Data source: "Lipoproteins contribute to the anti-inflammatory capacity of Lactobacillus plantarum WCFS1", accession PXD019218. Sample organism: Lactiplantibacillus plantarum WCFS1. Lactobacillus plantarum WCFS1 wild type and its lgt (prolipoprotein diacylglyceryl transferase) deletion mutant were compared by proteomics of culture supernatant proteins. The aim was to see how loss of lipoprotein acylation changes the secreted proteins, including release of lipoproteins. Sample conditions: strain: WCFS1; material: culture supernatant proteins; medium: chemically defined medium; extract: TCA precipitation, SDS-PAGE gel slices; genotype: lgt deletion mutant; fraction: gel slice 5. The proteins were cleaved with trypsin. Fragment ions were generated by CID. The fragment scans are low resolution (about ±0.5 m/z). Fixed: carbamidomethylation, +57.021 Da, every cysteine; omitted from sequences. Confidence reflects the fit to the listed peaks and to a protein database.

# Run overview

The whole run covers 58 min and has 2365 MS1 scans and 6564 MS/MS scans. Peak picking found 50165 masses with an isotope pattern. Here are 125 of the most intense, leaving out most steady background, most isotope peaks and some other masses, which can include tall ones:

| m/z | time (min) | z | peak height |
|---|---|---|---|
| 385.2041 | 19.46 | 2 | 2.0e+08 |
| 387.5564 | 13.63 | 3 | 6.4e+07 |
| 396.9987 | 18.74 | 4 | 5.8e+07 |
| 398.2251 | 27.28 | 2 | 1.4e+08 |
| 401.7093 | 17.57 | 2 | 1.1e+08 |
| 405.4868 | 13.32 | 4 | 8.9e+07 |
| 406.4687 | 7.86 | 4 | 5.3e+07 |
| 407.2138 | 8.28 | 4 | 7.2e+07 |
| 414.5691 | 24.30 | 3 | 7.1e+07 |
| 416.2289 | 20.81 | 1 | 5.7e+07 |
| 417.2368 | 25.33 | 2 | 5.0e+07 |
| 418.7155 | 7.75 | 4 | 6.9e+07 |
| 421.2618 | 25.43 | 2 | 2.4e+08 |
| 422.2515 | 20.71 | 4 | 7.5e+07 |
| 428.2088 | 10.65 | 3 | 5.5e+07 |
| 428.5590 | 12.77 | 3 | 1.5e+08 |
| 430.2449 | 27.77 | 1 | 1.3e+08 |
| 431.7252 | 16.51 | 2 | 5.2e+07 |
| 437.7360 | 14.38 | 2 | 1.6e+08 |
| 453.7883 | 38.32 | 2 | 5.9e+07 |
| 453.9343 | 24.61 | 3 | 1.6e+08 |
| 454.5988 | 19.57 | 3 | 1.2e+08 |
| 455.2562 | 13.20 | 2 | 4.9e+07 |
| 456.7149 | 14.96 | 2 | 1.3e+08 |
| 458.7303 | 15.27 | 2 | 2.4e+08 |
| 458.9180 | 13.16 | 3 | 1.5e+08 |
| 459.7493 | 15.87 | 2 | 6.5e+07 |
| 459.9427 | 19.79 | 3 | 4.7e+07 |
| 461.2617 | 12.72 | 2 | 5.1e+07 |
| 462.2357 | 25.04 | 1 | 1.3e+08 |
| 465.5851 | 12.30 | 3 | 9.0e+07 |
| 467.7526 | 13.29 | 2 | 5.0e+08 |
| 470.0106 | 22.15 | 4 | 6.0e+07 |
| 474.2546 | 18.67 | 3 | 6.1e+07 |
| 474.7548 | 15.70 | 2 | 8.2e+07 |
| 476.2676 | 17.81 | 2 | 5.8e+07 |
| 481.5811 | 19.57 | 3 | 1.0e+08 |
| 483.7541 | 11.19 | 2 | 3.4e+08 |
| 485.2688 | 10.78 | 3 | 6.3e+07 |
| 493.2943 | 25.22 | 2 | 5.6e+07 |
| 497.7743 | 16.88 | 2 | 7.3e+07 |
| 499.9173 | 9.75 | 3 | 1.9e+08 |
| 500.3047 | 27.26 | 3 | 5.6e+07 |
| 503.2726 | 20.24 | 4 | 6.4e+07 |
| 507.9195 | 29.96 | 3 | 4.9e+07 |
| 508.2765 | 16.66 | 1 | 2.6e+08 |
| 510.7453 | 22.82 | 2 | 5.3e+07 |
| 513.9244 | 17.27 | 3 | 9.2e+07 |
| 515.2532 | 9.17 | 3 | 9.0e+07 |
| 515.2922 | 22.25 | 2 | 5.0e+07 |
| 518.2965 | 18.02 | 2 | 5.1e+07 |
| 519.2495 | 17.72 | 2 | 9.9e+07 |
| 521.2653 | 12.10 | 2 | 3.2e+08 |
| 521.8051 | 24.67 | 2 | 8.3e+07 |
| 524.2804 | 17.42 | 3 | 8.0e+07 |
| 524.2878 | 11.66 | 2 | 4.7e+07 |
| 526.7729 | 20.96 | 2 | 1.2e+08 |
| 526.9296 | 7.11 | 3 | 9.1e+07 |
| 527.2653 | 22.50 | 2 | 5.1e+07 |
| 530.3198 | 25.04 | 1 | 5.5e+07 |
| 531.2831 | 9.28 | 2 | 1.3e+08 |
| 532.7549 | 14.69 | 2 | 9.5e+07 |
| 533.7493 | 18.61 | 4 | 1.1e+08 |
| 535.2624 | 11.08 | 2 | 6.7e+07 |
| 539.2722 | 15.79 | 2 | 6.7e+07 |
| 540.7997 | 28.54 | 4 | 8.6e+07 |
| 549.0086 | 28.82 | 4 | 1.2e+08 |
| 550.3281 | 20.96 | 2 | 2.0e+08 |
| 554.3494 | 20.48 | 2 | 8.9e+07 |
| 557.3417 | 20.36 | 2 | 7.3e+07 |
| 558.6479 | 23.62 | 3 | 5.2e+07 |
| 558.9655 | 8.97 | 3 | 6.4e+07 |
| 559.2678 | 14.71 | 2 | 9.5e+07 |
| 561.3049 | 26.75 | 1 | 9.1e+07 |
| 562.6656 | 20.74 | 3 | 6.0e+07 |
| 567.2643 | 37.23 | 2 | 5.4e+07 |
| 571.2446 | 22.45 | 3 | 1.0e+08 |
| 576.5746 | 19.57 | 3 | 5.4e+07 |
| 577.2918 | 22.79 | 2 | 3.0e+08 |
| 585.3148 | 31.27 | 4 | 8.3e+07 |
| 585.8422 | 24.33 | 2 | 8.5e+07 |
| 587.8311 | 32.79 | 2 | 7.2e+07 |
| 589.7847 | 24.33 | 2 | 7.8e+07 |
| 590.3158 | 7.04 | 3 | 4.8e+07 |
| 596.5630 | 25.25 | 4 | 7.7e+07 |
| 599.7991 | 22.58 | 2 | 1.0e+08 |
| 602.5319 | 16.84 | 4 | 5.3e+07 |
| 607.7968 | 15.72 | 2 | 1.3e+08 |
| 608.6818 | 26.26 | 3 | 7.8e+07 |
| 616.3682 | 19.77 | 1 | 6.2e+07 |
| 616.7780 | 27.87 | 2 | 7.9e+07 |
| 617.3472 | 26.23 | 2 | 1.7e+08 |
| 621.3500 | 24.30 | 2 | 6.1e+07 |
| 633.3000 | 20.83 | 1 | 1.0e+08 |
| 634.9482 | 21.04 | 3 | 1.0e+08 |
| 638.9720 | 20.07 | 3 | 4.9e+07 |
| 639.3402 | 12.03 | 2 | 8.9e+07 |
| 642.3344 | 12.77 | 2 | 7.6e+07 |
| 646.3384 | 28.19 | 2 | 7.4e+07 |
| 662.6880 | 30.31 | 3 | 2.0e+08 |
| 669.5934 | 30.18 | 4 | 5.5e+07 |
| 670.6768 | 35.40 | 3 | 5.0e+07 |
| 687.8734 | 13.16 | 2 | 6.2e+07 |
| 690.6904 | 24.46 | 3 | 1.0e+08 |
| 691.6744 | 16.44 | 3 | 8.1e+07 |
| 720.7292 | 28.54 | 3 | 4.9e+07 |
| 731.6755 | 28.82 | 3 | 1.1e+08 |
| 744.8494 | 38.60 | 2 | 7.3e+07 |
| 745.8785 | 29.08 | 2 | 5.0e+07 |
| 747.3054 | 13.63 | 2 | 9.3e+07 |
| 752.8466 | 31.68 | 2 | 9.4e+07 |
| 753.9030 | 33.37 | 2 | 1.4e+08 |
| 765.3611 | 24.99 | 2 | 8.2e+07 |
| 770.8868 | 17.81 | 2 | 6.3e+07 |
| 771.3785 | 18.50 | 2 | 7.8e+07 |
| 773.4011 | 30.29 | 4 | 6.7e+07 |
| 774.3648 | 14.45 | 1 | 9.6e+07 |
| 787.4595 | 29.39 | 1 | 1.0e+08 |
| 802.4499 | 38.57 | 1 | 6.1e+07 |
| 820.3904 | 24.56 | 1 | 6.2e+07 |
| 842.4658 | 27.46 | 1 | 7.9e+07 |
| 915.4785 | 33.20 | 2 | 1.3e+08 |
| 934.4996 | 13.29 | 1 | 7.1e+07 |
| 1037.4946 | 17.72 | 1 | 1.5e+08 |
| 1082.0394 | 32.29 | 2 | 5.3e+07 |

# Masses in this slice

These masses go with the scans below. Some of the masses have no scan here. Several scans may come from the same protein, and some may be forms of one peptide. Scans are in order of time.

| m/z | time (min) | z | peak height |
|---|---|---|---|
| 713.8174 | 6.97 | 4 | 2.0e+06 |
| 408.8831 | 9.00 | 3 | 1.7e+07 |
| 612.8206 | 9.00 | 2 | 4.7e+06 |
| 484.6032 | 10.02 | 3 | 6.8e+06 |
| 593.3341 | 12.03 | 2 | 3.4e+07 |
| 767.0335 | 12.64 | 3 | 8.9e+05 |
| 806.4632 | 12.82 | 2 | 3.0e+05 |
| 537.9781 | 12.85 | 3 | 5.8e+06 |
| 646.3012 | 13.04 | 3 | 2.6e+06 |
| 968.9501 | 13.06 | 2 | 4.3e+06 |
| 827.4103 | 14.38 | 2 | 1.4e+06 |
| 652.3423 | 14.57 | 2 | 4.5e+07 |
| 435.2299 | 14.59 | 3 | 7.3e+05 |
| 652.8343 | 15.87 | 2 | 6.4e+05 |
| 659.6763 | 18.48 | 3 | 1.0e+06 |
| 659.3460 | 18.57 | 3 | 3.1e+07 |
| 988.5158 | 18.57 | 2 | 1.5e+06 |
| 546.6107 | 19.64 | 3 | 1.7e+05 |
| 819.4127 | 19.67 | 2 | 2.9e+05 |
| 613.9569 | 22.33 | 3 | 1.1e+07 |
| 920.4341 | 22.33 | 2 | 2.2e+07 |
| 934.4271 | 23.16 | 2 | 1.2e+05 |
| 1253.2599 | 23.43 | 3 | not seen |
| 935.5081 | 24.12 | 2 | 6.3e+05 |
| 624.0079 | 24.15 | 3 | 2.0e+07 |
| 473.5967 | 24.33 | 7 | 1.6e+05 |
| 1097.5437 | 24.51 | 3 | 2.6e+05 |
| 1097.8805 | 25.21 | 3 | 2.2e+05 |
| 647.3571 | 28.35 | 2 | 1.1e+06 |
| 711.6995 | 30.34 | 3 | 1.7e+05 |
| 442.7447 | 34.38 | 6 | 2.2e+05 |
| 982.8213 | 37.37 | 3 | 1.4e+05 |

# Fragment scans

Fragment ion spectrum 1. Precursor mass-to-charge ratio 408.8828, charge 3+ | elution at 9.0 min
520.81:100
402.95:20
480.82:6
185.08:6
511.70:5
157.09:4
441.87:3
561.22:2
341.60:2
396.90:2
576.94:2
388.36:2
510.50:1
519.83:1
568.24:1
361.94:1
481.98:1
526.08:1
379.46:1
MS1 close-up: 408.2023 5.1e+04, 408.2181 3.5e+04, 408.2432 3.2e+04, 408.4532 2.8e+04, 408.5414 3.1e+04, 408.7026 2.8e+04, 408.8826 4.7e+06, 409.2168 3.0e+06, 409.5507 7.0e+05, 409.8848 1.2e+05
Ions assigned:
y_8++	441.87
y_10++ +SA	520.81
b_2 +AI	185.08
y_10-H2O++	511.70
parent-H2O+++	402.95
Best match: AISASGTKGNYR
ID confidence: high, 90%
Protein: Extracellular protein (lp_2809, F9URS2)

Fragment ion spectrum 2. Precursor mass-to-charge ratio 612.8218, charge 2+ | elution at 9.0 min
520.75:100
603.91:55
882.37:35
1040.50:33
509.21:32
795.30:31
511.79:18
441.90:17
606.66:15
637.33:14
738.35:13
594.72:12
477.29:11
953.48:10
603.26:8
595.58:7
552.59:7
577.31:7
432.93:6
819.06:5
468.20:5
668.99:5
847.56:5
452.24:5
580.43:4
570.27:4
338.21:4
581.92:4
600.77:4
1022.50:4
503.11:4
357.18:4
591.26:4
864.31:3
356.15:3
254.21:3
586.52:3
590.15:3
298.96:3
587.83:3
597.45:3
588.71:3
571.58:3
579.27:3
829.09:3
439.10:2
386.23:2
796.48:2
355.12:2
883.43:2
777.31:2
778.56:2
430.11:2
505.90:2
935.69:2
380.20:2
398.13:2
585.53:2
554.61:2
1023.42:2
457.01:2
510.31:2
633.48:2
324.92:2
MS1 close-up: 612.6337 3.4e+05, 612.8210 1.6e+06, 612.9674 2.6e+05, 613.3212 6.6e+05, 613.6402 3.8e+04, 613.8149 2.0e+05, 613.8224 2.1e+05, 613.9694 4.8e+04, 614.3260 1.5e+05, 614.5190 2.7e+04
Ions assigned:
y_2 +YR	338.21
y_3 +N	452.24
y_4 +G	509.21
y_5 +K	637.33
y_6 +T	738.35
y_7 +G	795.30
y_8 +S	882.37
y_8++	441.90
y_9 +A	953.48
y_9++	477.29
y_10 +S	1040.50
y_10++	520.75
y_11++ +I	577.31
y_7-H2O	777.31
y_8-H2O	864.31
y_10-H2O++	511.79
b_3-H2O	254.21
b_7-H2O	570.27
parent-H2O++	603.91
y_4 isotope	510.31
y_7 isotope	796.48
y_8 isotope	883.43
Best match: AISASGTKGNYR
ID confidence: very high, 99%
Protein: Extracellular protein (lp_2809, F9URS2)

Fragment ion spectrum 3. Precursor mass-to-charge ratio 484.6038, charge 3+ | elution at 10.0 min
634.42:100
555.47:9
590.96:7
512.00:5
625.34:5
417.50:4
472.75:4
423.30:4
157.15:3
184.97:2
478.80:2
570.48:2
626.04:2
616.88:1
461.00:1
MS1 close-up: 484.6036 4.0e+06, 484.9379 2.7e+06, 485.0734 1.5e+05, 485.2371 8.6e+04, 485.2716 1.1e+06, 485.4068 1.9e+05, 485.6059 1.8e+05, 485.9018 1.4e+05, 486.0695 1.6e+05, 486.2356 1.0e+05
Against scan 2, the neutral mass is about 227.16 Da heavier. Moved by the same mass, divided by the ion's charge: scan 2's y_8++ to 555.47 (y_10++ here), y_9++ to 590.96 (y_11++ here), y_10++ to 634.42 (y_12++ here).
Ions assigned:
y_9++	512.00
y_10++ +S	555.47
y_11++ +A	590.96
y_12++ +S	634.42
y_12+++	423.30
b_2 +AI	184.97
y_12-H2O++	625.34
a_2	157.15
parent-H2O+++	478.80
Best match: AISASGTKGNYRVK
ID confidence: high, 90%
Protein: Extracellular protein (lp_2809, F9URS2)

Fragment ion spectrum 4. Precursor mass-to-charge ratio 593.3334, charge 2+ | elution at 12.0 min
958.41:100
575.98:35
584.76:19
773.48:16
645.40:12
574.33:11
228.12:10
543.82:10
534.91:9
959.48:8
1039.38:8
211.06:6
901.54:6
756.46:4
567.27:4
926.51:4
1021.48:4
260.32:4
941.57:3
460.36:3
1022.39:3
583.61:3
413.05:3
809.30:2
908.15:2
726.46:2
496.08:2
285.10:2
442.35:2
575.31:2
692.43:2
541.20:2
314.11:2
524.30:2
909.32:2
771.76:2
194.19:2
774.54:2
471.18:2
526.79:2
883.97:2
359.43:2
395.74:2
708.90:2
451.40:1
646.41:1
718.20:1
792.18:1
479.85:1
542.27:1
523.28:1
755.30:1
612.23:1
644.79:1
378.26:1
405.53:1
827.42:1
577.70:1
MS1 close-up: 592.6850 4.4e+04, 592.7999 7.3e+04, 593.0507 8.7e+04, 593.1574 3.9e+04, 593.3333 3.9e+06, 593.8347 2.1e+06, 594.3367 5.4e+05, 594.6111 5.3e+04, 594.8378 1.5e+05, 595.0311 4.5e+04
Ions assigned:
y_2 +IK	260.32
y_4 +TV	460.36
y_5 +N	574.33
y_6 +A	645.40
y_7 +Q	773.48
y_8 +Q	901.54
y_9 +G	958.41
y_10++ +Q	543.82
b_2 +VQ	228.12
b_3 +G	285.10
b_7	726.46
b_9 +TV	926.51
y_7-NH3	756.46
y_9-NH3	941.57
y_10-H2O++	534.91
b_2-NH3	211.06
b_8-H2O	809.30
b_10-H2O	1021.48
y_5 isotope	575.31
y_6 isotope	646.41
y_7 isotope	774.54
y_9 isotope	959.48
Best match: VQGQQANTVIK
ID confidence: very high, 99%
Protein: Extracellular protein (lp_2809, F9URS2)

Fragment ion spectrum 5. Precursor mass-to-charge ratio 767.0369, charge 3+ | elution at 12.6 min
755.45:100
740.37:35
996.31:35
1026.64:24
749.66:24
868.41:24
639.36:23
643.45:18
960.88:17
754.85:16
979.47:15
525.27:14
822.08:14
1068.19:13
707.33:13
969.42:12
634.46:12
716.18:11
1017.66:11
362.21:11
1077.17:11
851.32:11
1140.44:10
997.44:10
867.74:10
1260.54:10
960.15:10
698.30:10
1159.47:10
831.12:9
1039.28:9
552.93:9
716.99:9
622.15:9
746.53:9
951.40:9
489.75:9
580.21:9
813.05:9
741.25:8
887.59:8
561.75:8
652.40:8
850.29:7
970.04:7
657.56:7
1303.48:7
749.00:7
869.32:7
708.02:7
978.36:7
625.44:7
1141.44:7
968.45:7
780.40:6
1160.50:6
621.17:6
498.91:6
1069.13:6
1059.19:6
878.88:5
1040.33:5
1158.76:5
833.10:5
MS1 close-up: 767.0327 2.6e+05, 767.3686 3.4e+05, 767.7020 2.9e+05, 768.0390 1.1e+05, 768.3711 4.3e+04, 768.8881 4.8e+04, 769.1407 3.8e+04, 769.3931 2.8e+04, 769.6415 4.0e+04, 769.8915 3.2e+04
Ions assigned:
y_3 +NTK	362.21
y_4 +Y	525.27
y_5 +N	639.36
y_6 +T	740.37
y_7 +Q	868.41
y_8 +Q	996.31
y_8++	498.91
y_9 +Y	1159.47
y_10 +T	1260.54
b_10	968.45
b_12 +AT	1140.44
b_13 +Y	1303.48
b_13++	652.40
b_15++ +QQ	780.40
b_16++ +T	831.12
b_19++ +NYN	1026.64
b_20++ +T	1077.17
y_8-NH3	979.47
b_10-NH3	951.40
b_12-H2O++	561.75
b_13-H2O++	643.45
b_16-H2O++	822.08
b_17-H2O++	878.88
b_19-H2O++	1017.66
b_18++ or y_18++	969.42
y_6 isotope	741.25
y_7 isotope	869.32
y_8 isotope	997.44
y_9 isotope	1160.50
Best match: YAKAGTSSTTATYQQTNYNTK
ID confidence: very high, 99%
Protein: Extracellular protein (lp_2809, F9URS2)

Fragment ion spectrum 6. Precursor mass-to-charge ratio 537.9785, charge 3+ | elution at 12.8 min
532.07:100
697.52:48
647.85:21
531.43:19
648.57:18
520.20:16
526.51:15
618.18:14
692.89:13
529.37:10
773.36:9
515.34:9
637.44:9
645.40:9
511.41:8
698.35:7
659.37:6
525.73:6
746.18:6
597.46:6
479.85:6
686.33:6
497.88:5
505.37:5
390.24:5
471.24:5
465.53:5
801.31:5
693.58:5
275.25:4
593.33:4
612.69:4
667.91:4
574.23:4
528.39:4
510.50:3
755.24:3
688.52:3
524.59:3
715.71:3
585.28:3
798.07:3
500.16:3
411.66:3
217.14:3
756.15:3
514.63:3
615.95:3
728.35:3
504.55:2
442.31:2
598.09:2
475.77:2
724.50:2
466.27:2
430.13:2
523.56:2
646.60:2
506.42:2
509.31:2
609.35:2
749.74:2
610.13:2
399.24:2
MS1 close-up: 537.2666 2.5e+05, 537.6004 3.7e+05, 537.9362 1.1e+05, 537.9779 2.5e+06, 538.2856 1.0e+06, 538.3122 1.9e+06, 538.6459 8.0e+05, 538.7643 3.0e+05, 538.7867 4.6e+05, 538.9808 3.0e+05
Ions assigned:
y_6	645.40
y_7 +Q	773.36
y_13++	692.89
b_5	526.51
b_10++	520.20
y_12-H2O++	648.57
b_6-NH3	637.44
parent-H2O+++	532.07
Best match: QVAKVQGQQANTVIK
ID confidence: high, 95%
Protein: Extracellular protein (lp_2809, F9URS2)

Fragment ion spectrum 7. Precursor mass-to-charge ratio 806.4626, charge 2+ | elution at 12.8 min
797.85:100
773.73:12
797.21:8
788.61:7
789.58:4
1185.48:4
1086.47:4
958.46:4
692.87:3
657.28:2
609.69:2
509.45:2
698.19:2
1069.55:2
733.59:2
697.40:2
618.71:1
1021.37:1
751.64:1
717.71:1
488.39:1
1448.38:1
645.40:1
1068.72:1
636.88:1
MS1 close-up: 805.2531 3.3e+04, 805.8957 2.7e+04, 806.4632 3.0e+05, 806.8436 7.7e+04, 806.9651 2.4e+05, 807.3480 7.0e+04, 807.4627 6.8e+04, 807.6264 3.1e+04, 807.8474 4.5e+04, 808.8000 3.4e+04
Same neutral mass as scan 6, at another charge and at about the same time. The peaks in common include scan 6's y_6, y_7 and y_13++.
Ions assigned:
y_6	645.40
y_7 +Q	773.73
y_9 +GQ	958.46
y_10 +Q	1086.47
y_11 +V	1185.48
y_12++ +K	657.28
y_13++ +A	692.87
parent-H2O++	797.85
Best match: QVAKVQGQQANTVIK
ID confidence: very high, 99%
Protein: Extracellular protein (lp_2809, F9URS2)

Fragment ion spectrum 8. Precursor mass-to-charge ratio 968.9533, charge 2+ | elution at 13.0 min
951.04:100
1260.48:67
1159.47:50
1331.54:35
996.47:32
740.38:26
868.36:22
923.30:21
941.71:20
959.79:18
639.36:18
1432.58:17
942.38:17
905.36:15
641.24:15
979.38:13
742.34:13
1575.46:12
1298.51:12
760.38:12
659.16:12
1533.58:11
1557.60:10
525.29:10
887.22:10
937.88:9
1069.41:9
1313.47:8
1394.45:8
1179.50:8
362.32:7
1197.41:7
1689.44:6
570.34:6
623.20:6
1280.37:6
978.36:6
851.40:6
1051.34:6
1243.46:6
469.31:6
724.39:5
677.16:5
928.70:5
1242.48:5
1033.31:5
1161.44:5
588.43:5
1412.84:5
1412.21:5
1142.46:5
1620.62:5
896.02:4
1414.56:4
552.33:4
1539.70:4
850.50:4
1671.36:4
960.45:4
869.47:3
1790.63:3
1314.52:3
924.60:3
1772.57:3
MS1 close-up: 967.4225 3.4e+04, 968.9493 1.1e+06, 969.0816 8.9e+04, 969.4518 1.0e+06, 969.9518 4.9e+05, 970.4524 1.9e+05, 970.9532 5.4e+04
Compared with scan 5, this peptide measures about 362.20 Da lighter. The peaks in common include scan 5's y_3, y_4, y_5, y_6, y_7, y_8, y_9 and y_10.
Ions assigned:
y_3 +NTK	362.32
y_4 +Y	525.29
y_5 +N	639.36
y_6 +T	740.38
y_7 +Q	868.36
y_8 +Q	996.47
y_9 +Y	1159.47
y_10 +T	1260.48
y_11 +A	1331.54
y_12 +T	1432.58
y_13 +T	1533.58
y_14 +S	1620.62
y_16++ +TS	905.36
b_8	677.16
b_11 +TYQ	1069.41
b_12 +Q	1197.41
b_13 +T	1298.51
b_15 +NY	1575.46
y_7-NH3	851.40
y_8-H2O	978.36
y_8-NH3	979.38
y_9-NH3	1142.46
y_10-H2O	1242.48
y_10-NH3	1243.46
y_11-H2O	1313.47
y_12-H2O	1414.56
b_8-H2O	659.16
b_9-H2O	760.38
b_10-H2O	923.30
b_11-H2O	1051.34
b_12-H2O	1179.50
b_13-H2O	1280.37
b_14-H2O	1394.45
b_15-H2O	1557.60
b_17-H2O	1772.57
parent-H2O++	959.79
y_7 isotope	869.47
Best match: AGTSSTTATYQQTNYNTK
ID confidence: very high, 99%
Protein: Extracellular protein (lp_2809, F9URS2)

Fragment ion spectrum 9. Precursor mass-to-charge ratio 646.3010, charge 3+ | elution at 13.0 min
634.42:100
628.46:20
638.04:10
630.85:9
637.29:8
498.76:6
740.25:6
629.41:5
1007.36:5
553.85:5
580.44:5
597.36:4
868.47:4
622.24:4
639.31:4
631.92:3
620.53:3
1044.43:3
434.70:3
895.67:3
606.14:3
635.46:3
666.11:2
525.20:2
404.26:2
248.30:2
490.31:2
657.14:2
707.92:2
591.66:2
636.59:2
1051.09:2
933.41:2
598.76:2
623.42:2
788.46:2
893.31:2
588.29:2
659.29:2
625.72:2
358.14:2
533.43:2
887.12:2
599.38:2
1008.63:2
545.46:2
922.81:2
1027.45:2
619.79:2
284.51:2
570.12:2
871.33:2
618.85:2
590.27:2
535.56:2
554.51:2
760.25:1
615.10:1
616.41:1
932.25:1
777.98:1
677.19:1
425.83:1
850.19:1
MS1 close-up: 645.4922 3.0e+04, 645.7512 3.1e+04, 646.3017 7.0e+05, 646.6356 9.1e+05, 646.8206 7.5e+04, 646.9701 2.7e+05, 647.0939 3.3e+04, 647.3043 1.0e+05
Same neutral mass as scan 8, in a different charge state and at about the same time. The peaks in common include that scan's y_4, y_5, y_6 and y_7.
Ions assigned:
y_2 +TK	248.30
y_4 +YN	525.20
y_5 +N	639.31
y_6 +T	740.25
y_7 +Q	868.47
y_7++	434.70
y_8++ +Q	498.76
y_9++ +Y	580.44
y_10++ +T	630.85
y_17++	933.41
b_5	404.26
b_7 +TT	606.14
b_15++	788.46
Best match: AGTSSTTATYQQTNYNTK
ID confidence: very high, 99%
Protein: Extracellular protein (lp_2809, F9URS2)

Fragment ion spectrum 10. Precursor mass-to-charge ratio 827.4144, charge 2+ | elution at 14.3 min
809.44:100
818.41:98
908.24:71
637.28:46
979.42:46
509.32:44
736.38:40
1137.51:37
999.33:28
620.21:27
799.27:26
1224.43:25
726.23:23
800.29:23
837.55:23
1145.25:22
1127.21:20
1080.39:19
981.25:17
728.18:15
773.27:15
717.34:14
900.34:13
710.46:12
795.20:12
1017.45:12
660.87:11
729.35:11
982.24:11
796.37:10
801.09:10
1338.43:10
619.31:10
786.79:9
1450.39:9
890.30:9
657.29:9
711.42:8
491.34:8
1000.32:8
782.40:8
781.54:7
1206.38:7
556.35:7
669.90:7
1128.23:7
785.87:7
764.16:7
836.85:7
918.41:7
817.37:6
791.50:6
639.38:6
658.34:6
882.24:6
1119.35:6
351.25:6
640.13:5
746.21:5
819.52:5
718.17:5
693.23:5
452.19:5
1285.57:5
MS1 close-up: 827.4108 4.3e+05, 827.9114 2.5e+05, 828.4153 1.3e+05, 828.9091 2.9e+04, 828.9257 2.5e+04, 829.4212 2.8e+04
Ions assigned:
y_3 +M(+15.99)GK	351.25
y_4 +T	452.19
y_5 +G	509.32
y_6 +Q	637.28
y_7 +V	736.38
y_8 +T	837.55
y_9 +A	908.24
y_10 +A	979.42
y_11 +T	1080.39
y_12 +G	1137.51
y_13 +S	1224.43
y_14 +N	1338.43
y_14++	669.90
y_15++ +L	726.23
b_8	746.21
b_9 +A	817.37
b_10 +T	918.41
b_11 +V	1017.45
b_15	1450.39
y_6-H2O	619.31
y_6-NH3	620.21
y_12-H2O	1119.35
y_13-H2O	1206.38
y_14-H2O++	660.87
b_6-H2O	556.35
b_7-H2O	657.29
b_8-H2O	728.18
b_9-H2O	799.27
b_10-H2O	900.34
b_11-H2O	999.33
b_14-H2O	1285.57
y_9-H2O or a_10	890.30
parent-H2O++	818.41
b_11-H2O isotope	1000.32
Best match: TTLNSGTAATVQGTM(+15.99)GK
ID confidence: very high, 99%
Protein: Extracellular protein (lp_2809, F9URS2)

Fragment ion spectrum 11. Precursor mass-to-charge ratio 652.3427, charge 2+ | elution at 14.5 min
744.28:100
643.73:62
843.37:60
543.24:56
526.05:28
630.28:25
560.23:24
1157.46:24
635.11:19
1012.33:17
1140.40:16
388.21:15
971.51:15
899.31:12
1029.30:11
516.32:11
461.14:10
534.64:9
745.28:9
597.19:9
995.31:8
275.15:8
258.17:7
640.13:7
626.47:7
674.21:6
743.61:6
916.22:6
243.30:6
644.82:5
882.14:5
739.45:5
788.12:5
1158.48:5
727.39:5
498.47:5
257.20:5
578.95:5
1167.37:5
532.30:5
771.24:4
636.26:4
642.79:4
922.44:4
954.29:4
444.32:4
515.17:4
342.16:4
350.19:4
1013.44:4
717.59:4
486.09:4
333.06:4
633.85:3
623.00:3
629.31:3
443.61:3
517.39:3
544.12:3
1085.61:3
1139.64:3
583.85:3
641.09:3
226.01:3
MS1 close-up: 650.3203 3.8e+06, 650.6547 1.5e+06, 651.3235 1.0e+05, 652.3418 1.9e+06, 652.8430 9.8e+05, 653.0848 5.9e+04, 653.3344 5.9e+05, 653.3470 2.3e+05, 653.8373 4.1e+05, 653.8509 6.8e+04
Ions assigned:
y_2 +QK	275.15
y_3 +I	388.21
y_4 +Q	516.32
y_5 +N	630.28
y_6 +N	744.28
y_7 +V	843.37
y_8 +Q	971.51
y_9 +N	1085.61
b_3 +FAN	333.06
b_4 +Q	461.14
b_5 +V	560.23
b_6 +N	674.21
b_8 +NQ	916.22
b_10 +IQ	1157.46
y_2-NH3	258.17
y_6-NH3	727.39
b_7-NH3	771.24
b_8-NH3	899.31
b_9-NH3	1012.33
b_10-NH3	1140.40
y_9++ or b_5-NH3	543.24
parent-H2O++	643.73
y_4 isotope	517.39
y_6 isotope	745.28
b_9-NH3 isotope	1013.44
b_10 isotope	1158.48
Best match: FANQVNNQIQK
ID confidence: very high, 99%
Protein: Extracellular protein (lp_2809, F9URS2)

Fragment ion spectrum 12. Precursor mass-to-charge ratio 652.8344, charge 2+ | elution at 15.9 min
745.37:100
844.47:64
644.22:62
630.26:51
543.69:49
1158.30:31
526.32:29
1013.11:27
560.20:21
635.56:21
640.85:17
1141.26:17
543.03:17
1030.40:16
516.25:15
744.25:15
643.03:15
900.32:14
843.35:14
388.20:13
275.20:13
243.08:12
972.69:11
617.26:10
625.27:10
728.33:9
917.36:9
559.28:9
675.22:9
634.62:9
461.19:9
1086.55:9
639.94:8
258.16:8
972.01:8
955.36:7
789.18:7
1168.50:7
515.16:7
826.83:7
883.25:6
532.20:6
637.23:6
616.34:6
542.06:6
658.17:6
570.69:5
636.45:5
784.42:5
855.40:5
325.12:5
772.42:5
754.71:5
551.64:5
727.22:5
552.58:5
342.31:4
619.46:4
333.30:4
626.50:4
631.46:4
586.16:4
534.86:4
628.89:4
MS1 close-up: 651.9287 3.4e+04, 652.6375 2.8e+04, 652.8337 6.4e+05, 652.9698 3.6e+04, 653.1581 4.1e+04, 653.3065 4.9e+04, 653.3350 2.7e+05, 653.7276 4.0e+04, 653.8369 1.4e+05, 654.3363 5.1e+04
Against scan 11, this peptide measures about 0.98 Da heavier. Shared peaks include scan 11's b_4, b_5, y_2, y_3, y_4 and y_5.
Ions assigned:
y_2 +QK	275.20
y_3 +I	388.20
y_4 +Q	516.25
y_5 +N	630.26
y_6 +N(+0.98)	745.37
y_7 +V	844.47
y_9 +NQ	1086.55
y_9++	543.69
b_4	461.19
b_5 +V	560.20
b_6 +N(+0.98)	675.22
b_7 +N	789.18
b_8 +Q	917.36
b_9 +I	1030.40
y_2-NH3	258.16
y_6-NH3	728.33
y_8-NH3	955.36
b_6-NH3	658.17
b_7-NH3	772.42
b_8-NH3	900.32
a_5	532.20
y_5 isotope	631.46
Best match: FANQVN(+0.98)NQIQK
ID confidence: high, 95%
Protein: Extracellular protein (lp_2809, F9URS2)

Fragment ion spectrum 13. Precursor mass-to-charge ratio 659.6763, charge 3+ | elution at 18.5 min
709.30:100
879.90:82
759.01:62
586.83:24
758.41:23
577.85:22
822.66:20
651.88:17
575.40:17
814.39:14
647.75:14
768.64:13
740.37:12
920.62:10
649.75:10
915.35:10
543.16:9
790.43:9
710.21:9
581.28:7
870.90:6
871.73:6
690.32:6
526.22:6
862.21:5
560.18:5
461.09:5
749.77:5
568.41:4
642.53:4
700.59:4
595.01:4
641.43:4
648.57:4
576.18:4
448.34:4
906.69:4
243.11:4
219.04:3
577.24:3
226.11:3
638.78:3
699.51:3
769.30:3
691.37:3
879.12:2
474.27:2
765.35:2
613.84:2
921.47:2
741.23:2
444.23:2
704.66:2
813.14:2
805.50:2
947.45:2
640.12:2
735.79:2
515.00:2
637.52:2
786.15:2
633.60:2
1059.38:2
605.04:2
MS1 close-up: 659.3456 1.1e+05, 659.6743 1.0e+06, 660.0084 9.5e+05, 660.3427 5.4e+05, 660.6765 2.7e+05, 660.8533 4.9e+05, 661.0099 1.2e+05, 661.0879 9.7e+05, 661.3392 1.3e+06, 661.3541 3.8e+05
Against scan 12, this peptide measures about 672.35 Da heavier. Shared peaks include scan 12's b_4 and b_5. Moved by the same mass, divided by the ion's charge: scan 12's y_2 to 947.45 (y_8 here), y_9++ to 879.90 (y_15++ here).
Ions assigned:
y_4	448.34
y_8	947.45
y_8++	474.27
y_10++ +QI	595.01
y_11++ +N	651.88
y_12++ +N(+0.98)	709.30
y_13++ +V	759.01
y_15++ +NQ	879.90
y_16++ +A	915.35
b_2 +FA	219.04
b_4 +NQ	461.09
b_5 +V	560.18
b_13++	765.35
b_4-NH3	444.23
b_5-NH3 or y_14-H2O+++	543.16
y_14-NH3++ or y_14-H2O++	814.39
Best match: FANQVN(+0.98)NQIQKQDLTSK
ID confidence: moderate, 70%
Competing matches: FANQVNN(+0.98)QIQKQDLTSK (very low, 20%); FANQVNNQ(+0.98)IQKQDLTSK (very low, 5%)
Protein: Extracellular protein (lp_2809, F9URS2)

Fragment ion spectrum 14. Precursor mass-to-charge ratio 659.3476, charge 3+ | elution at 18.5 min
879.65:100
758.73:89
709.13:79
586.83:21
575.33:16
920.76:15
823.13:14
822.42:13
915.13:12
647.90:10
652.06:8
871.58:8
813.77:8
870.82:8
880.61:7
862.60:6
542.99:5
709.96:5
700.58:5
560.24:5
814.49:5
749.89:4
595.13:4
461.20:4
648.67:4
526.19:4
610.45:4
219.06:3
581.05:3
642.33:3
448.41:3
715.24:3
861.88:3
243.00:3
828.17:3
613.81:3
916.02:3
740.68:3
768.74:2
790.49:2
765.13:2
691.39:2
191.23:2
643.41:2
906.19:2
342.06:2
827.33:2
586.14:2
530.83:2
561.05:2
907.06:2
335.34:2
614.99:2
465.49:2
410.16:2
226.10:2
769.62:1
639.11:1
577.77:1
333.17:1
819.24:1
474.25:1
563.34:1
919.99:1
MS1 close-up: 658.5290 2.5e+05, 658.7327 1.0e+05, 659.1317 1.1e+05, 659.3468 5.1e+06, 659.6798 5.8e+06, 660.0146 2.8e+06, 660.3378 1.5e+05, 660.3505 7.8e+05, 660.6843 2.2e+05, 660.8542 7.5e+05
Relative to scan 12, this peptide measures about 671.37 Da heavier. Recurring here: scan 12's b_4 and b_5. Moved by the same mass, divided by the ion's charge: that scan's y_9++ to 879.65 (y_15++ here).
Ions assigned:
y_4	448.41
y_6 +QD	691.39
y_10++	595.13
y_11++ +N	652.06
y_12++ +N	709.13
y_13++ +V	758.73
y_14++ +Q	822.42
y_15++ +N	879.65
y_15+++	586.83
y_16++ +A	915.13
b_2 +FA	219.06
b_4 +NQ	461.20
b_5 +V	560.24
b_5 isotope	561.05
Best match: FANQVNNQIQKQDLTSK
ID confidence: very high, 99%
Protein: Extracellular protein (lp_2809, F9URS2)

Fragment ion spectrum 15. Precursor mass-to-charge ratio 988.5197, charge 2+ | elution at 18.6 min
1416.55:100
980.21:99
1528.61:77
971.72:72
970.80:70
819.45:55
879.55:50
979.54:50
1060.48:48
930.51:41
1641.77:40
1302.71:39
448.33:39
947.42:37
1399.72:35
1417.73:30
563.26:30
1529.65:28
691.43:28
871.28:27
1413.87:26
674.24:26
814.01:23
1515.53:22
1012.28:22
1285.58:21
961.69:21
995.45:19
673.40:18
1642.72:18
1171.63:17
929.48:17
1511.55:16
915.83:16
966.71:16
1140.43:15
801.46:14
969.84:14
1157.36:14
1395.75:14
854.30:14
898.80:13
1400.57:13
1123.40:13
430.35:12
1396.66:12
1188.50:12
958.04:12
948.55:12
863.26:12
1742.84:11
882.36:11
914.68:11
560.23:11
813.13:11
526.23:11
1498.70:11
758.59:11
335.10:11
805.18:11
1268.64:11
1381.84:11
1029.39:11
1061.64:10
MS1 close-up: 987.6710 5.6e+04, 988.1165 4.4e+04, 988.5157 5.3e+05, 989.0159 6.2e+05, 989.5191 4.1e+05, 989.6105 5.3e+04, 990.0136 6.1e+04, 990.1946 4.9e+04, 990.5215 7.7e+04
Same neutral mass as scan 14, at another charge and at about the same time. The peaks in common include scan 14's b_5, y_4, y_6, y_13++ and y_15++.
Ions assigned:
y_3 +TSK	335.10
y_4 +L	448.33
y_5 +D	563.26
y_6 +Q	691.43
y_7 +K	819.45
y_8 +Q	947.42
y_9 +I	1060.48
y_10 +Q	1188.50
y_11 +N	1302.71
y_12 +N	1416.55
y_13 +V	1515.53
y_13++	758.59
y_15++ +NQ	879.55
b_5	560.23
b_6 +N	674.24
b_9 +NQI	1029.39
b_10 +Q	1157.36
b_11 +K	1285.58
b_12 +Q	1413.87
b_13 +D	1528.61
b_14 +L	1641.77
b_15 +T	1742.84
y_7-H2O	801.46
y_8-H2O	929.48
y_10-NH3	1171.63
y_13-NH3	1498.70
b_10-NH3	1140.43
b_11-NH3	1268.64
b_12-H2O	1395.75
b_13-NH3	1511.55
parent-H2O++	979.54
y_8 isotope	948.55
y_9 isotope	1061.64
y_12 isotope	1417.73
b_13 isotope	1529.65
b_14 isotope	1642.72
Best match: FANQVNNQIQKQDLTSK
ID confidence: very high, 99%
Protein: Extracellular protein (lp_2809, F9URS2)

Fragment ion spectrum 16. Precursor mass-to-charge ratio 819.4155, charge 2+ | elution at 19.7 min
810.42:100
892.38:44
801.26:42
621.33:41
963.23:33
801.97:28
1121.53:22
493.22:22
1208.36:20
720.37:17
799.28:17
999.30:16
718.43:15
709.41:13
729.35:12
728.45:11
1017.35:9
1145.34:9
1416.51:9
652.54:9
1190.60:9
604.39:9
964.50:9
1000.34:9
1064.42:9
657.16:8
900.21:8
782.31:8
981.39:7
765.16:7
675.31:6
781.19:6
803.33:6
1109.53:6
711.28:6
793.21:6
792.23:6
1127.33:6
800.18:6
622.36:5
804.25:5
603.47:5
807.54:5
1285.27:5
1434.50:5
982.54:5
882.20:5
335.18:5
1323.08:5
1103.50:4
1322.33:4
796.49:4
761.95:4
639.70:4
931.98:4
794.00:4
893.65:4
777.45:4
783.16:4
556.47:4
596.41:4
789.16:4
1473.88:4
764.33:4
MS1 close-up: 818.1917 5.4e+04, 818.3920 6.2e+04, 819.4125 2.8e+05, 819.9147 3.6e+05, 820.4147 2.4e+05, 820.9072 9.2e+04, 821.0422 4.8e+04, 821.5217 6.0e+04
Relative to scan 10, this peptide measures about 16.00 Da lighter. Recurring here: that scan's b_11. Shifted by that mass: scan 10's b_15 to 1434.50, y_3 to 335.18, y_5 to 493.22, y_6 to 621.33, y_7 to 720.37.
Ions assigned:
y_3 +MGK	335.18
y_5 +GT	493.22
y_6 +Q	621.33
y_7 +V	720.37
y_9 +AT	892.38
y_10 +A	963.23
y_11 +T	1064.42
y_12 +G	1121.53
y_13 +S	1208.36
y_15++ +LN	718.43
b_7	675.31
b_11	1017.35
b_12 +Q	1145.34
b_15 +GTM	1434.50
y_8-H2O	803.33
y_12-H2O	1103.50
y_13-H2O	1190.60
y_15-H2O++	709.41
b_7-H2O	657.16
b_8-H2O	728.45
b_8-NH3	729.35
b_9-H2O	799.28
b_10-H2O	900.21
b_11-H2O	999.30
b_12-H2O	1127.33
b_15-H2O	1416.51
parent-H2O++	810.42
y_6 isotope	622.36
b_11-H2O isotope	1000.34
Best match: TTLNSGTAATVQGTMGK
ID confidence: very high, 99%
Protein: Extracellular protein (lp_2809, F9URS2)

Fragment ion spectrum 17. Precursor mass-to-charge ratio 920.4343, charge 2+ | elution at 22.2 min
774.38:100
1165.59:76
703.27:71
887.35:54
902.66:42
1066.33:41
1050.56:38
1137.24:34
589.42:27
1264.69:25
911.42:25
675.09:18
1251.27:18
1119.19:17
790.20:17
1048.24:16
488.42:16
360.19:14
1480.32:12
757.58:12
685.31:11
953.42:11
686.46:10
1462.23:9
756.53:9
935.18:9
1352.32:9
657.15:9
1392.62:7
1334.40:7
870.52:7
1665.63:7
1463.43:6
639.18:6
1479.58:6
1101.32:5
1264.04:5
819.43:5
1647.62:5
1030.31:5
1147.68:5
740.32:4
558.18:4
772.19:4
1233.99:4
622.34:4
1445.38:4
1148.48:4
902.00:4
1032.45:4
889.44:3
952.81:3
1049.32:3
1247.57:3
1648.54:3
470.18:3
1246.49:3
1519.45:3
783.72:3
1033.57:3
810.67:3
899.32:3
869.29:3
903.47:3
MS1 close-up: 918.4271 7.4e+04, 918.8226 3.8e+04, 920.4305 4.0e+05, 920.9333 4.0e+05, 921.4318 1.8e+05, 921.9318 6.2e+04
Ions assigned:
y_3 +GQR	360.19
y_4 +Q	488.42
y_5 +T	589.42
y_6 +N	703.27
y_7 +A	774.38
y_8 +L	887.35
y_9 +Y	1050.56
y_10 +D	1165.59
y_11 +V	1264.69
y_12 +Q	1392.62
y_13 +S	1479.58
y_13++	740.32
y_15++ +AS	819.43
b_7	675.09
b_8 +D	790.20
b_9 +Y	953.42
b_10 +L	1066.33
b_11 +A	1137.24
b_12 +N	1251.27
b_13 +T	1352.32
b_16 +QGQ	1665.63
y_4-H2O	470.18
y_6-H2O	685.31
y_8-H2O	869.29
y_8-NH3	870.52
y_9-H2O	1032.45
y_10-H2O	1147.68
y_11-H2O	1246.49
y_11-NH3	1247.57
b_6-H2O	558.18
b_7-H2O	657.15
b_8-H2O	772.19
b_9-H2O	935.18
b_10-H2O	1048.24
b_13-H2O	1334.40
b_16-H2O	1647.62
parent-H2O++	911.42
Best match: SDASSQVDYLANTQGQR
ID confidence: very high, 99%
Protein: Extracellular protein (lp_2809, F9URS2)

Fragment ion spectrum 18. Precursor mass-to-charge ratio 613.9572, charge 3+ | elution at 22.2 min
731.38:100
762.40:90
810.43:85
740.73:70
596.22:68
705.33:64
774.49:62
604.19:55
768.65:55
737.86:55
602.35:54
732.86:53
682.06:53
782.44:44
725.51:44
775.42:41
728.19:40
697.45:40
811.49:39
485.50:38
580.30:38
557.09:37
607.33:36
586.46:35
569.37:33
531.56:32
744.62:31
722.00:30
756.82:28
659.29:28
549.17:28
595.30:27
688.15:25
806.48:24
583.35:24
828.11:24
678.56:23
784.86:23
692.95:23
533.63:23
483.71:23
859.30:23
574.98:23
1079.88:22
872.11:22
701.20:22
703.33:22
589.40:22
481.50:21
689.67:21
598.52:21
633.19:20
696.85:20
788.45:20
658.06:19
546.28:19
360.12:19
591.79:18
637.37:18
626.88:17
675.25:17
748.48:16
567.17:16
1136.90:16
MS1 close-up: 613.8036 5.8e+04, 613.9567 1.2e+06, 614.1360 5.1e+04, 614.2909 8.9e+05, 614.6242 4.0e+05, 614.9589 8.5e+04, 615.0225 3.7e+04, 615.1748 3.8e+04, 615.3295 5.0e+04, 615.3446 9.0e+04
The same neutral mass as scan 17, at another charge and at about the same time. The peaks in common include that scan's b_7, y_3, y_5, y_6 and y_7.
Ions assigned:
y_3 +GQR	360.12
y_5 +TQ	589.40
y_6 +N	703.33
y_7 +A	774.49
y_10++ +DYL	583.35
y_11++ +V	633.19
y_12++ +Q	696.85
b_7	675.25
b_10++ +DYL	533.63
b_11++ +A	569.37
b_14++ or y_13++	740.73
Best match: SDASSQVDYLANTQGQR
ID confidence: very high, 99%
Protein: Extracellular protein (lp_2809, F9URS2)

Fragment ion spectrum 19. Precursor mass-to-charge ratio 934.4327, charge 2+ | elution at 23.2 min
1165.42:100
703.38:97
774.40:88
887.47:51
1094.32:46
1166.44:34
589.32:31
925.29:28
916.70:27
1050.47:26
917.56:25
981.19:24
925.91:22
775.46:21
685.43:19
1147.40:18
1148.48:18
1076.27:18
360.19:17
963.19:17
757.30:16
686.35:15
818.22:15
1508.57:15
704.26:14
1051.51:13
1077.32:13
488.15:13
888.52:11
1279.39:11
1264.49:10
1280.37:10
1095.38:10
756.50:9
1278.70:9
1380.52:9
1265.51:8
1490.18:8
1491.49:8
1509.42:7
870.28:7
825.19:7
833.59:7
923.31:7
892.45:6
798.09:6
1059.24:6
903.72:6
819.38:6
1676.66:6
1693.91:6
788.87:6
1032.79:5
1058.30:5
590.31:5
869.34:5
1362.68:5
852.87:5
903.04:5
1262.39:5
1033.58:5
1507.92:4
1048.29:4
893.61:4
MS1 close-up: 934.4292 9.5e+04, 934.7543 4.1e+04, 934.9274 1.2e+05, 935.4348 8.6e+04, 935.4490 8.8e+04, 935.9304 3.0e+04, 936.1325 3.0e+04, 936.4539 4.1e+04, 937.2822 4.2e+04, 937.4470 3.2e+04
Ions assigned:
y_3 +GQR	360.19
y_4 +Q	488.15
y_5 +T	589.32
y_7 +AN	774.40
y_8 +L	887.47
y_9 +Y	1050.47
y_11 +VD	1264.49
y_14++ +SS(+27.99)Q	798.09
y_15++ +A	833.59
b_8	818.22
b_9 +Y	981.19
b_10 +L	1094.32
b_12 +AN	1279.39
b_13 +T	1380.52
b_14 +Q	1508.57
b_16 +GQ	1693.91
y_7-NH3	757.30
y_8-H2O	869.34
y_8-NH3	870.28
y_14-H2O++	788.87
b_9-H2O	963.19
b_10-H2O	1076.27
b_12-NH3	1262.39
b_13-H2O	1362.68
b_14-NH3	1491.49
b_16-NH3	1676.66
y_6-H2O or b_7-H2O	685.43
y_6 or b_7	703.38
b_11-H2O or y_10-H2O	1147.40
y_10 or b_11	1165.42
parent-H2O++	925.29
y_5 isotope	590.31
y_7 isotope	775.46
b_8 isotope	819.38
y_8 isotope	888.52
y_9 isotope	1051.51
b_10-H2O isotope	1077.32
b_10 isotope	1095.38
y_11 isotope	1265.51
b_12 isotope	1280.37
b_14 isotope	1509.42
Best match: SDASS(+27.99)QVDYLANTQGQR
ID confidence: low, 45%
Competing matches: SDAS(+27.99)SQVDYLANTQGQR (very low, 25%); S(+27.99)DASSQVDYLANTQGQR (very low, 20%)
Protein: Extracellular protein (lp_2809, F9URS2)

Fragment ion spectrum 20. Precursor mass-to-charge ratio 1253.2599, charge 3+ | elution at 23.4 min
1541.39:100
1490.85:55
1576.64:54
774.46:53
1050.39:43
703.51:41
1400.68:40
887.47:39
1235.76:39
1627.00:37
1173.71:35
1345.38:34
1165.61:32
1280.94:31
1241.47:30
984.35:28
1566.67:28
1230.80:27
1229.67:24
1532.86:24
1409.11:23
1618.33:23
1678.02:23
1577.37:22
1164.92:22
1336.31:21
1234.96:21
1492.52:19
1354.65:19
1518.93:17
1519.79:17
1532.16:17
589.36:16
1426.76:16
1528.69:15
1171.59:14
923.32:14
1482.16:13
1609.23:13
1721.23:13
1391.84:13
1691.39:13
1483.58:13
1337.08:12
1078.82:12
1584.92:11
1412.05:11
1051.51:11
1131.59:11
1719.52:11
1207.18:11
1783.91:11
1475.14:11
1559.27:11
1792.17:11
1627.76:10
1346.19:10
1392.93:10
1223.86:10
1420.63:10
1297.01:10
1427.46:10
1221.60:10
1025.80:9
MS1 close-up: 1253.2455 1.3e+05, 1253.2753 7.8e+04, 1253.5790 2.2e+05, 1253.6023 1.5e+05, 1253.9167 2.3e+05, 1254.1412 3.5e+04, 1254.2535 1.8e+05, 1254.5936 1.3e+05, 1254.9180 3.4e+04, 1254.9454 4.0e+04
Against scan 9, the neutral mass is about 1820.88 Da heavier. Shifted by that mass, divided by the ion's charge: that scan's y_7++ to 1345.38 (y_24++ here), y_8++ to 1409.11 (y_25++ here), y_9++ to 1490.85 (y_26++ here), y_10++ to 1541.39 (y_27++ here).
Ions assigned:
y_5	589.36
y_6 +N	703.51
y_7 +A	774.46
y_8 +L	887.47
y_9 +Y	1050.39
y_10 +D	1165.61
y_14	1566.67
y_18++	984.35
y_21++ +YNT	1173.71
y_22++ +N	1230.80
y_23++ +T	1280.94
y_24++ +Q	1345.38
y_25++ +Q	1409.11
y_26++ +Y	1490.85
y_27++ +T	1541.39
y_28++ +A	1576.64
y_30++ +TT	1678.02
y_31++ +S	1721.23
b_25++	1297.01
b_26++ +D	1354.65
b_29++ +YLA	1528.69
y_24-H2O++	1336.31
b_33-H2O++	1719.52
b_31-H2O++ or y_29++	1627.00
Best match: AGTSSTTATYQQTNYNTKSDASSQVDYLANTQGQR
ID confidence: very high, 99%
Protein: Extracellular protein (lp_2809, F9URS2)

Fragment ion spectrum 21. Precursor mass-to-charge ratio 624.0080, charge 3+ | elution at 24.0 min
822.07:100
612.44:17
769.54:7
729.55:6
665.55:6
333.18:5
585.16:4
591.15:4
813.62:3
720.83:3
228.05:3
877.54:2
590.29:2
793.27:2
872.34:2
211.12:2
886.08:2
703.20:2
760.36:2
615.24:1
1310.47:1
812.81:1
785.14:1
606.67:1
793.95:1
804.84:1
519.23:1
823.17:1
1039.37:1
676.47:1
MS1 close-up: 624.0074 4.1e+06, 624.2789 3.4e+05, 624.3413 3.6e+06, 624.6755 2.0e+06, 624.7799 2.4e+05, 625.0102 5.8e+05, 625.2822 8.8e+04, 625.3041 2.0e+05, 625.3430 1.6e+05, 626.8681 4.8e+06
Ions assigned:
y_3 +AKD	333.18
y_6 +AAD	590.29
y_13++	665.55
y_14++ +Q	729.55
y_15++ +Q	793.27
y_16++ +G	822.07
y_17+++ +Q	591.15
b_2 +VQ	228.05
b_6	612.44
b_15++	769.54
Best match: VQGQQANTVIKIAADAKD
ID confidence: very high, 99%
Protein: Extracellular protein (lp_2809, F9URS2)

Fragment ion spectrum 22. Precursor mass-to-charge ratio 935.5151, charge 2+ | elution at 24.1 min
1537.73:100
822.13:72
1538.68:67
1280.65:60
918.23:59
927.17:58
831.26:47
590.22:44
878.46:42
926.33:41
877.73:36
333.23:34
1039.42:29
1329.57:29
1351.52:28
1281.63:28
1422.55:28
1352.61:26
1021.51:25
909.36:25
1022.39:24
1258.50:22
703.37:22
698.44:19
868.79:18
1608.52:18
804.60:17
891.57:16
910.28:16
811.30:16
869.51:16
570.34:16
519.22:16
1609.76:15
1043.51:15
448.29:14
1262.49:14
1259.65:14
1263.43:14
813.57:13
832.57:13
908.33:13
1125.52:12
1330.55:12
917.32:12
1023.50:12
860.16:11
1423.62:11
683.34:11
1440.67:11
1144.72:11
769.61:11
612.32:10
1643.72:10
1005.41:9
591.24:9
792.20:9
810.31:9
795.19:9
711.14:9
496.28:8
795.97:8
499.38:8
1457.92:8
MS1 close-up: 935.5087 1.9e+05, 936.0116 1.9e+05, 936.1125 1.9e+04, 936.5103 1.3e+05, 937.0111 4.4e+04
Same neutral mass as scan 21, at another charge and at about the same time. Recurring here: that scan's b_6, y_3, y_6 and y_16++.
Ions assigned:
y_3 +AKD	333.23
y_4 +D	448.29
y_5 +A	519.22
y_6 +A	590.22
y_7 +I	703.37
y_8 +K	831.26
y_10 +VI	1043.51
y_11 +T	1144.72
y_12 +N	1258.50
y_13 +A	1329.57
y_14 +Q	1457.92
y_16++ +GQ	822.13
b_6	612.32
b_10	1039.42
b_12 +KI	1280.65
b_13 +A	1351.52
b_14 +A	1422.55
b_15 +D	1537.73
y_14-NH3	1440.67
b_8-NH3	810.31
b_9-H2O	908.33
b_9-NH3	909.36
b_10-H2O	1021.51
b_12-H2O	1262.49
y_6 isotope	591.24
b_9-NH3 isotope	910.28
y_12 isotope	1259.65
b_12-H2O isotope	1263.43
b_12 isotope	1281.63
y_13 isotope	1330.55
b_13 isotope	1352.61
b_14 isotope	1423.62
b_15 isotope	1538.68
Best match: VQGQQANTVIKIAADAKD
ID confidence: very high, 99%
Protein: Extracellular protein (lp_2809, F9URS2)

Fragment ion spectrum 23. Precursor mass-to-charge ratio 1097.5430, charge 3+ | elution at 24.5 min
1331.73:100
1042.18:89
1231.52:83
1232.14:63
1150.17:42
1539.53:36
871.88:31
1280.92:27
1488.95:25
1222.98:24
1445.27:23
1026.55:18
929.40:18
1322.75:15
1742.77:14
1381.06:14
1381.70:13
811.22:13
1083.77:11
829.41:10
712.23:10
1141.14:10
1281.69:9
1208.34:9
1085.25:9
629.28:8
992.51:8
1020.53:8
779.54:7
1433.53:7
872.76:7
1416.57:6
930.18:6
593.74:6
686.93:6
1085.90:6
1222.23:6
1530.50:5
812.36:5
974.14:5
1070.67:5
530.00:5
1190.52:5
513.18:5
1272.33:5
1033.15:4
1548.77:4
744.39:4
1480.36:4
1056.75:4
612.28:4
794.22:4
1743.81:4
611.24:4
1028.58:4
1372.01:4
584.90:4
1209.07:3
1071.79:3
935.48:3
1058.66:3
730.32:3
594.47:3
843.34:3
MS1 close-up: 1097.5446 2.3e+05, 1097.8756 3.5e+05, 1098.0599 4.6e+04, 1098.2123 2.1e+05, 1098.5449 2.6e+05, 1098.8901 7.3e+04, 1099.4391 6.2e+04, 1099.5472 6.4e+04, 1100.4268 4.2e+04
Ions assigned:
y_7	744.39
y_9 +WQ	1058.66
y_10++ +Q	593.74
y_12++ +SV	686.93
y_14++ +AN	779.54
y_15++ +Q	843.34
y_16 +G	1742.77
y_16++	871.88
y_17++ +N(+0.98)	929.40
y_19++ +PQ	1042.18
y_21++ +DT	1150.17
y_22++ +Y	1231.52
y_23++ +V	1280.92
y_24++ +T	1331.73
y_25++ +V	1381.06
y_27++ +GA	1445.27
y_28++ +S	1488.95
y_29++ +T	1539.53
y_29+++	1026.55
b_7	629.28
b_8 +T	730.32
b_9 +V	829.41
b_10 +Y	992.51
b_12 +DT	1208.34
b_14 +PQ	1433.53
b_15 +N(+0.98)	1548.77
y_21-H2O++	1141.14
b_6-NH3	513.18
b_7-H2O	611.24
b_8-H2O	712.23
b_9-H2O	811.22
b_12-H2O	1190.52
y_20-H2O++ or y_20-NH3++	1083.77
y_22-NH3++ or y_22-H2O++	1222.98
y_16 isotope	1743.81
Best match: NVTSGAVTVYDTPQN(+0.98)GQANSVQWQNGKQVAK
ID confidence: high, 95%
Protein: Extracellular protein (lp_2809, F9URS2)

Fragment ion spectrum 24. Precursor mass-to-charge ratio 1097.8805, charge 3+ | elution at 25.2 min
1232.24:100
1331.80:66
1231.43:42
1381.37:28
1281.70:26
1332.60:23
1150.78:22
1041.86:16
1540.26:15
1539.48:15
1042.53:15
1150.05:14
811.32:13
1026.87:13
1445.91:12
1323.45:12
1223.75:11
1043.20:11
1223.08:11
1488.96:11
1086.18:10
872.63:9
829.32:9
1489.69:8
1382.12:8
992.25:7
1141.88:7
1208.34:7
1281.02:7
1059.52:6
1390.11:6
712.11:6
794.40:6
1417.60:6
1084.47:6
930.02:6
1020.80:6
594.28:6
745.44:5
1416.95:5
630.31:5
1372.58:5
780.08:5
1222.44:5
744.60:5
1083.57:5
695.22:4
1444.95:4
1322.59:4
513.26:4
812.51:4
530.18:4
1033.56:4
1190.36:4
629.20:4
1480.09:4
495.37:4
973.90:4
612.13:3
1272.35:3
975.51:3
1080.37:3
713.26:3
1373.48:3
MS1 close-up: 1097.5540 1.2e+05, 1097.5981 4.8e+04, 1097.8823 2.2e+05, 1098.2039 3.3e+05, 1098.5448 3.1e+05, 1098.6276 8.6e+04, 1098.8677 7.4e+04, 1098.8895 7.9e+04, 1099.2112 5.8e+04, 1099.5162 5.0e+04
Ions assigned:
y_6	630.31
y_7 +N(+0.98)	745.44
y_9 +WQ	1059.52
y_10++ +Q	594.28
y_14++	780.08
y_16++ +GQ	872.63
y_19++ +PQN	1041.86
y_21++ +DT	1150.05
y_22++ +Y	1231.43
y_24++ +TV	1331.80
y_25++ +V	1381.37
y_26++ +A	1416.95
y_28++ +SG	1488.96
y_29++ +T	1539.48
y_29+++	1026.87
b_6	530.18
b_7 +V	629.20
b_9 +TV	829.32
b_6-NH3	513.26
b_9-H2O	811.32
b_10-NH3	975.51
y_22-NH3++ or y_22-H2O++	1223.08
Best match: NVTSGAVTVYDTPQNGQANSVQWQN(+0.98)GKQVAK as its M+1 isotope
ID confidence: low, 45%
Competing matches: NVTSGAVTVYDTPQN(+0.98)GQANSVQWQN(+0.98)GKQVAK (very low, 35%)
Protein: Extracellular protein (lp_2809, F9URS2), if the peptide is right

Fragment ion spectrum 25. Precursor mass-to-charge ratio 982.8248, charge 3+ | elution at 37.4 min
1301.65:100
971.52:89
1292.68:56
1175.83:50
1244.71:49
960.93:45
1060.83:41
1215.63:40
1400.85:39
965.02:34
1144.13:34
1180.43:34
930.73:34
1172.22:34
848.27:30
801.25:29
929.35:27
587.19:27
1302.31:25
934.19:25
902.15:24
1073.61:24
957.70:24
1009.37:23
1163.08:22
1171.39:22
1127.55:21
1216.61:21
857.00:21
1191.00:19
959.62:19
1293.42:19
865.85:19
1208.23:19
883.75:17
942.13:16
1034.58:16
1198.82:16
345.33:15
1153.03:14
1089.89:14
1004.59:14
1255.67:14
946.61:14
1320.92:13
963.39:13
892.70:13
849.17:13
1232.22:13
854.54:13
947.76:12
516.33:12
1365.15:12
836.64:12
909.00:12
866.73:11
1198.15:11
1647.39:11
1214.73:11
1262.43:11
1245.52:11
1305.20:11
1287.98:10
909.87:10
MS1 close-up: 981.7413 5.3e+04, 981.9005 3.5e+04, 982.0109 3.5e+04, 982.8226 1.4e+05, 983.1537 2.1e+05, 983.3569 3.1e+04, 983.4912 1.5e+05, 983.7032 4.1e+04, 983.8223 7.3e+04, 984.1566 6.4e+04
Ions assigned:
y_3 +PTK	345.33
y_5 +GN	516.33
y_6 +A	587.19
y_8 +DV	801.25
y_9 +Q	929.35
y_11 +NT	1144.13
y_12 +A	1215.63
b_16++	902.15
b_18++ +NT	1009.37
b_19++ +Q	1073.61
b_21++ +DV	1180.43
b_23++ +AG	1244.71
b_24++ +N	1301.65
b_26++ +PT	1400.85
b_24-H2O++ or y_24++	1292.68
y_12 isotope	1216.61
Best match: VYVHWNTGSWSVTTIANTQDVAGNPTK
ID confidence: high, 90%
Protein: Extracellular protein (lp_2809, F9URS2)

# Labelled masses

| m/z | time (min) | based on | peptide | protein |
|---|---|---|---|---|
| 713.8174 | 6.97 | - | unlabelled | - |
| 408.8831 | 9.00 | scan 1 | AISASGTKGNYR | Extracellular protein (F9URS2) |
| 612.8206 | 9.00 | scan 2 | AISASGTKGNYR | Extracellular protein (F9URS2) |
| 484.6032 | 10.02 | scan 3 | AISASGTKGNYRVK | Extracellular protein (F9URS2) |
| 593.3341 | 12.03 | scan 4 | VQGQQANTVIK | Extracellular protein (F9URS2) |
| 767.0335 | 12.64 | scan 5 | YAKAGTSSTTATYQQTNYNTK | Extracellular protein (F9URS2) |
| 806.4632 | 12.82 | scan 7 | QVAKVQGQQANTVIK | Extracellular protein (F9URS2) |
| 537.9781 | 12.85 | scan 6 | QVAKVQGQQANTVIK | Extracellular protein (F9URS2) |
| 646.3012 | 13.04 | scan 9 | AGTSSTTATYQQTNYNTK | Extracellular protein (F9URS2) |
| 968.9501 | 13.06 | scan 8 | AGTSSTTATYQQTNYNTK | Extracellular protein (F9URS2) |
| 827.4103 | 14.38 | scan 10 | TTLNSGTAATVQGTM(+15.99)GK | Extracellular protein (F9URS2) |
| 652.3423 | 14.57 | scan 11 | FANQVNNQIQK | Extracellular protein (F9URS2) |
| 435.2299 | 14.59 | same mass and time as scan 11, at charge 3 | FANQVNNQIQK | Extracellular protein (F9URS2) |
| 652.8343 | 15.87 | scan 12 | FANQVN(+0.98)NQIQK | Extracellular protein (F9URS2) |
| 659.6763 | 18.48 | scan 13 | FANQVN(+0.98)NQIQKQDLTSK (site uncertain) | Extracellular protein (F9URS2) |
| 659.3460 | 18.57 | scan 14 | FANQVNNQIQKQDLTSK | Extracellular protein (F9URS2) |
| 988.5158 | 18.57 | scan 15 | FANQVNNQIQKQDLTSK | Extracellular protein (F9URS2) |
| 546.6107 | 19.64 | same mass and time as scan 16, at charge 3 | TTLNSGTAATVQGTMGK | Extracellular protein (F9URS2) |
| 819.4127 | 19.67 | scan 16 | TTLNSGTAATVQGTMGK | Extracellular protein (F9URS2) |
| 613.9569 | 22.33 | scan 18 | SDASSQVDYLANTQGQR | Extracellular protein (F9URS2) |
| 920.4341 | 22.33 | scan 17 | SDASSQVDYLANTQGQR | Extracellular protein (F9URS2) |
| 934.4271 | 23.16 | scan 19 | SDASS(+27.99)QVDYLANTQGQR (site uncertain) | Extracellular protein (F9URS2) |
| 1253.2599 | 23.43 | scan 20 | AGTSSTTATYQQTNYNTKSDASSQVDYLANTQGQR | Extracellular protein (F9URS2) |
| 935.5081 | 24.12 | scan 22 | VQGQQANTVIKIAADAKD | Extracellular protein (F9URS2) |
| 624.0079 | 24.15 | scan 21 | VQGQQANTVIKIAADAKD | Extracellular protein (F9URS2) |
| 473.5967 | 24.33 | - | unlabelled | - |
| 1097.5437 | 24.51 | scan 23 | NVTSGAVTVYDTPQN(+0.98)GQANSVQWQNGKQVAK | Extracellular protein (F9URS2) |
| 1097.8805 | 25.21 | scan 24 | NVTSGAVTVYDTPQNGQANSVQWQN(+0.98)GKQVAK as its M+1 isotope (only a guess) | Extracellular protein (F9URS2), if the peptide is right |
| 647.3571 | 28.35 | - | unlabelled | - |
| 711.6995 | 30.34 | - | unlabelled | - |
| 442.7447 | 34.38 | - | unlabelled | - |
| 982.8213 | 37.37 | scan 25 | VYVHWNTGSWSVTTIANTQDVAGNPTK | Extracellular protein (F9URS2) |

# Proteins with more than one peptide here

- Scans 1, 2, 3, 4, 5, 6, 7, 8, 9, 10, 11, 12, 13, 14, 15, 16, 17, 18, 19, 20, 21, 22, 23 and 25: 14 peptides of Extracellular protein (lp_2809, F9URS2). These scans cover residues 60-221 of its 221 residues. Scan 24 may belong here too.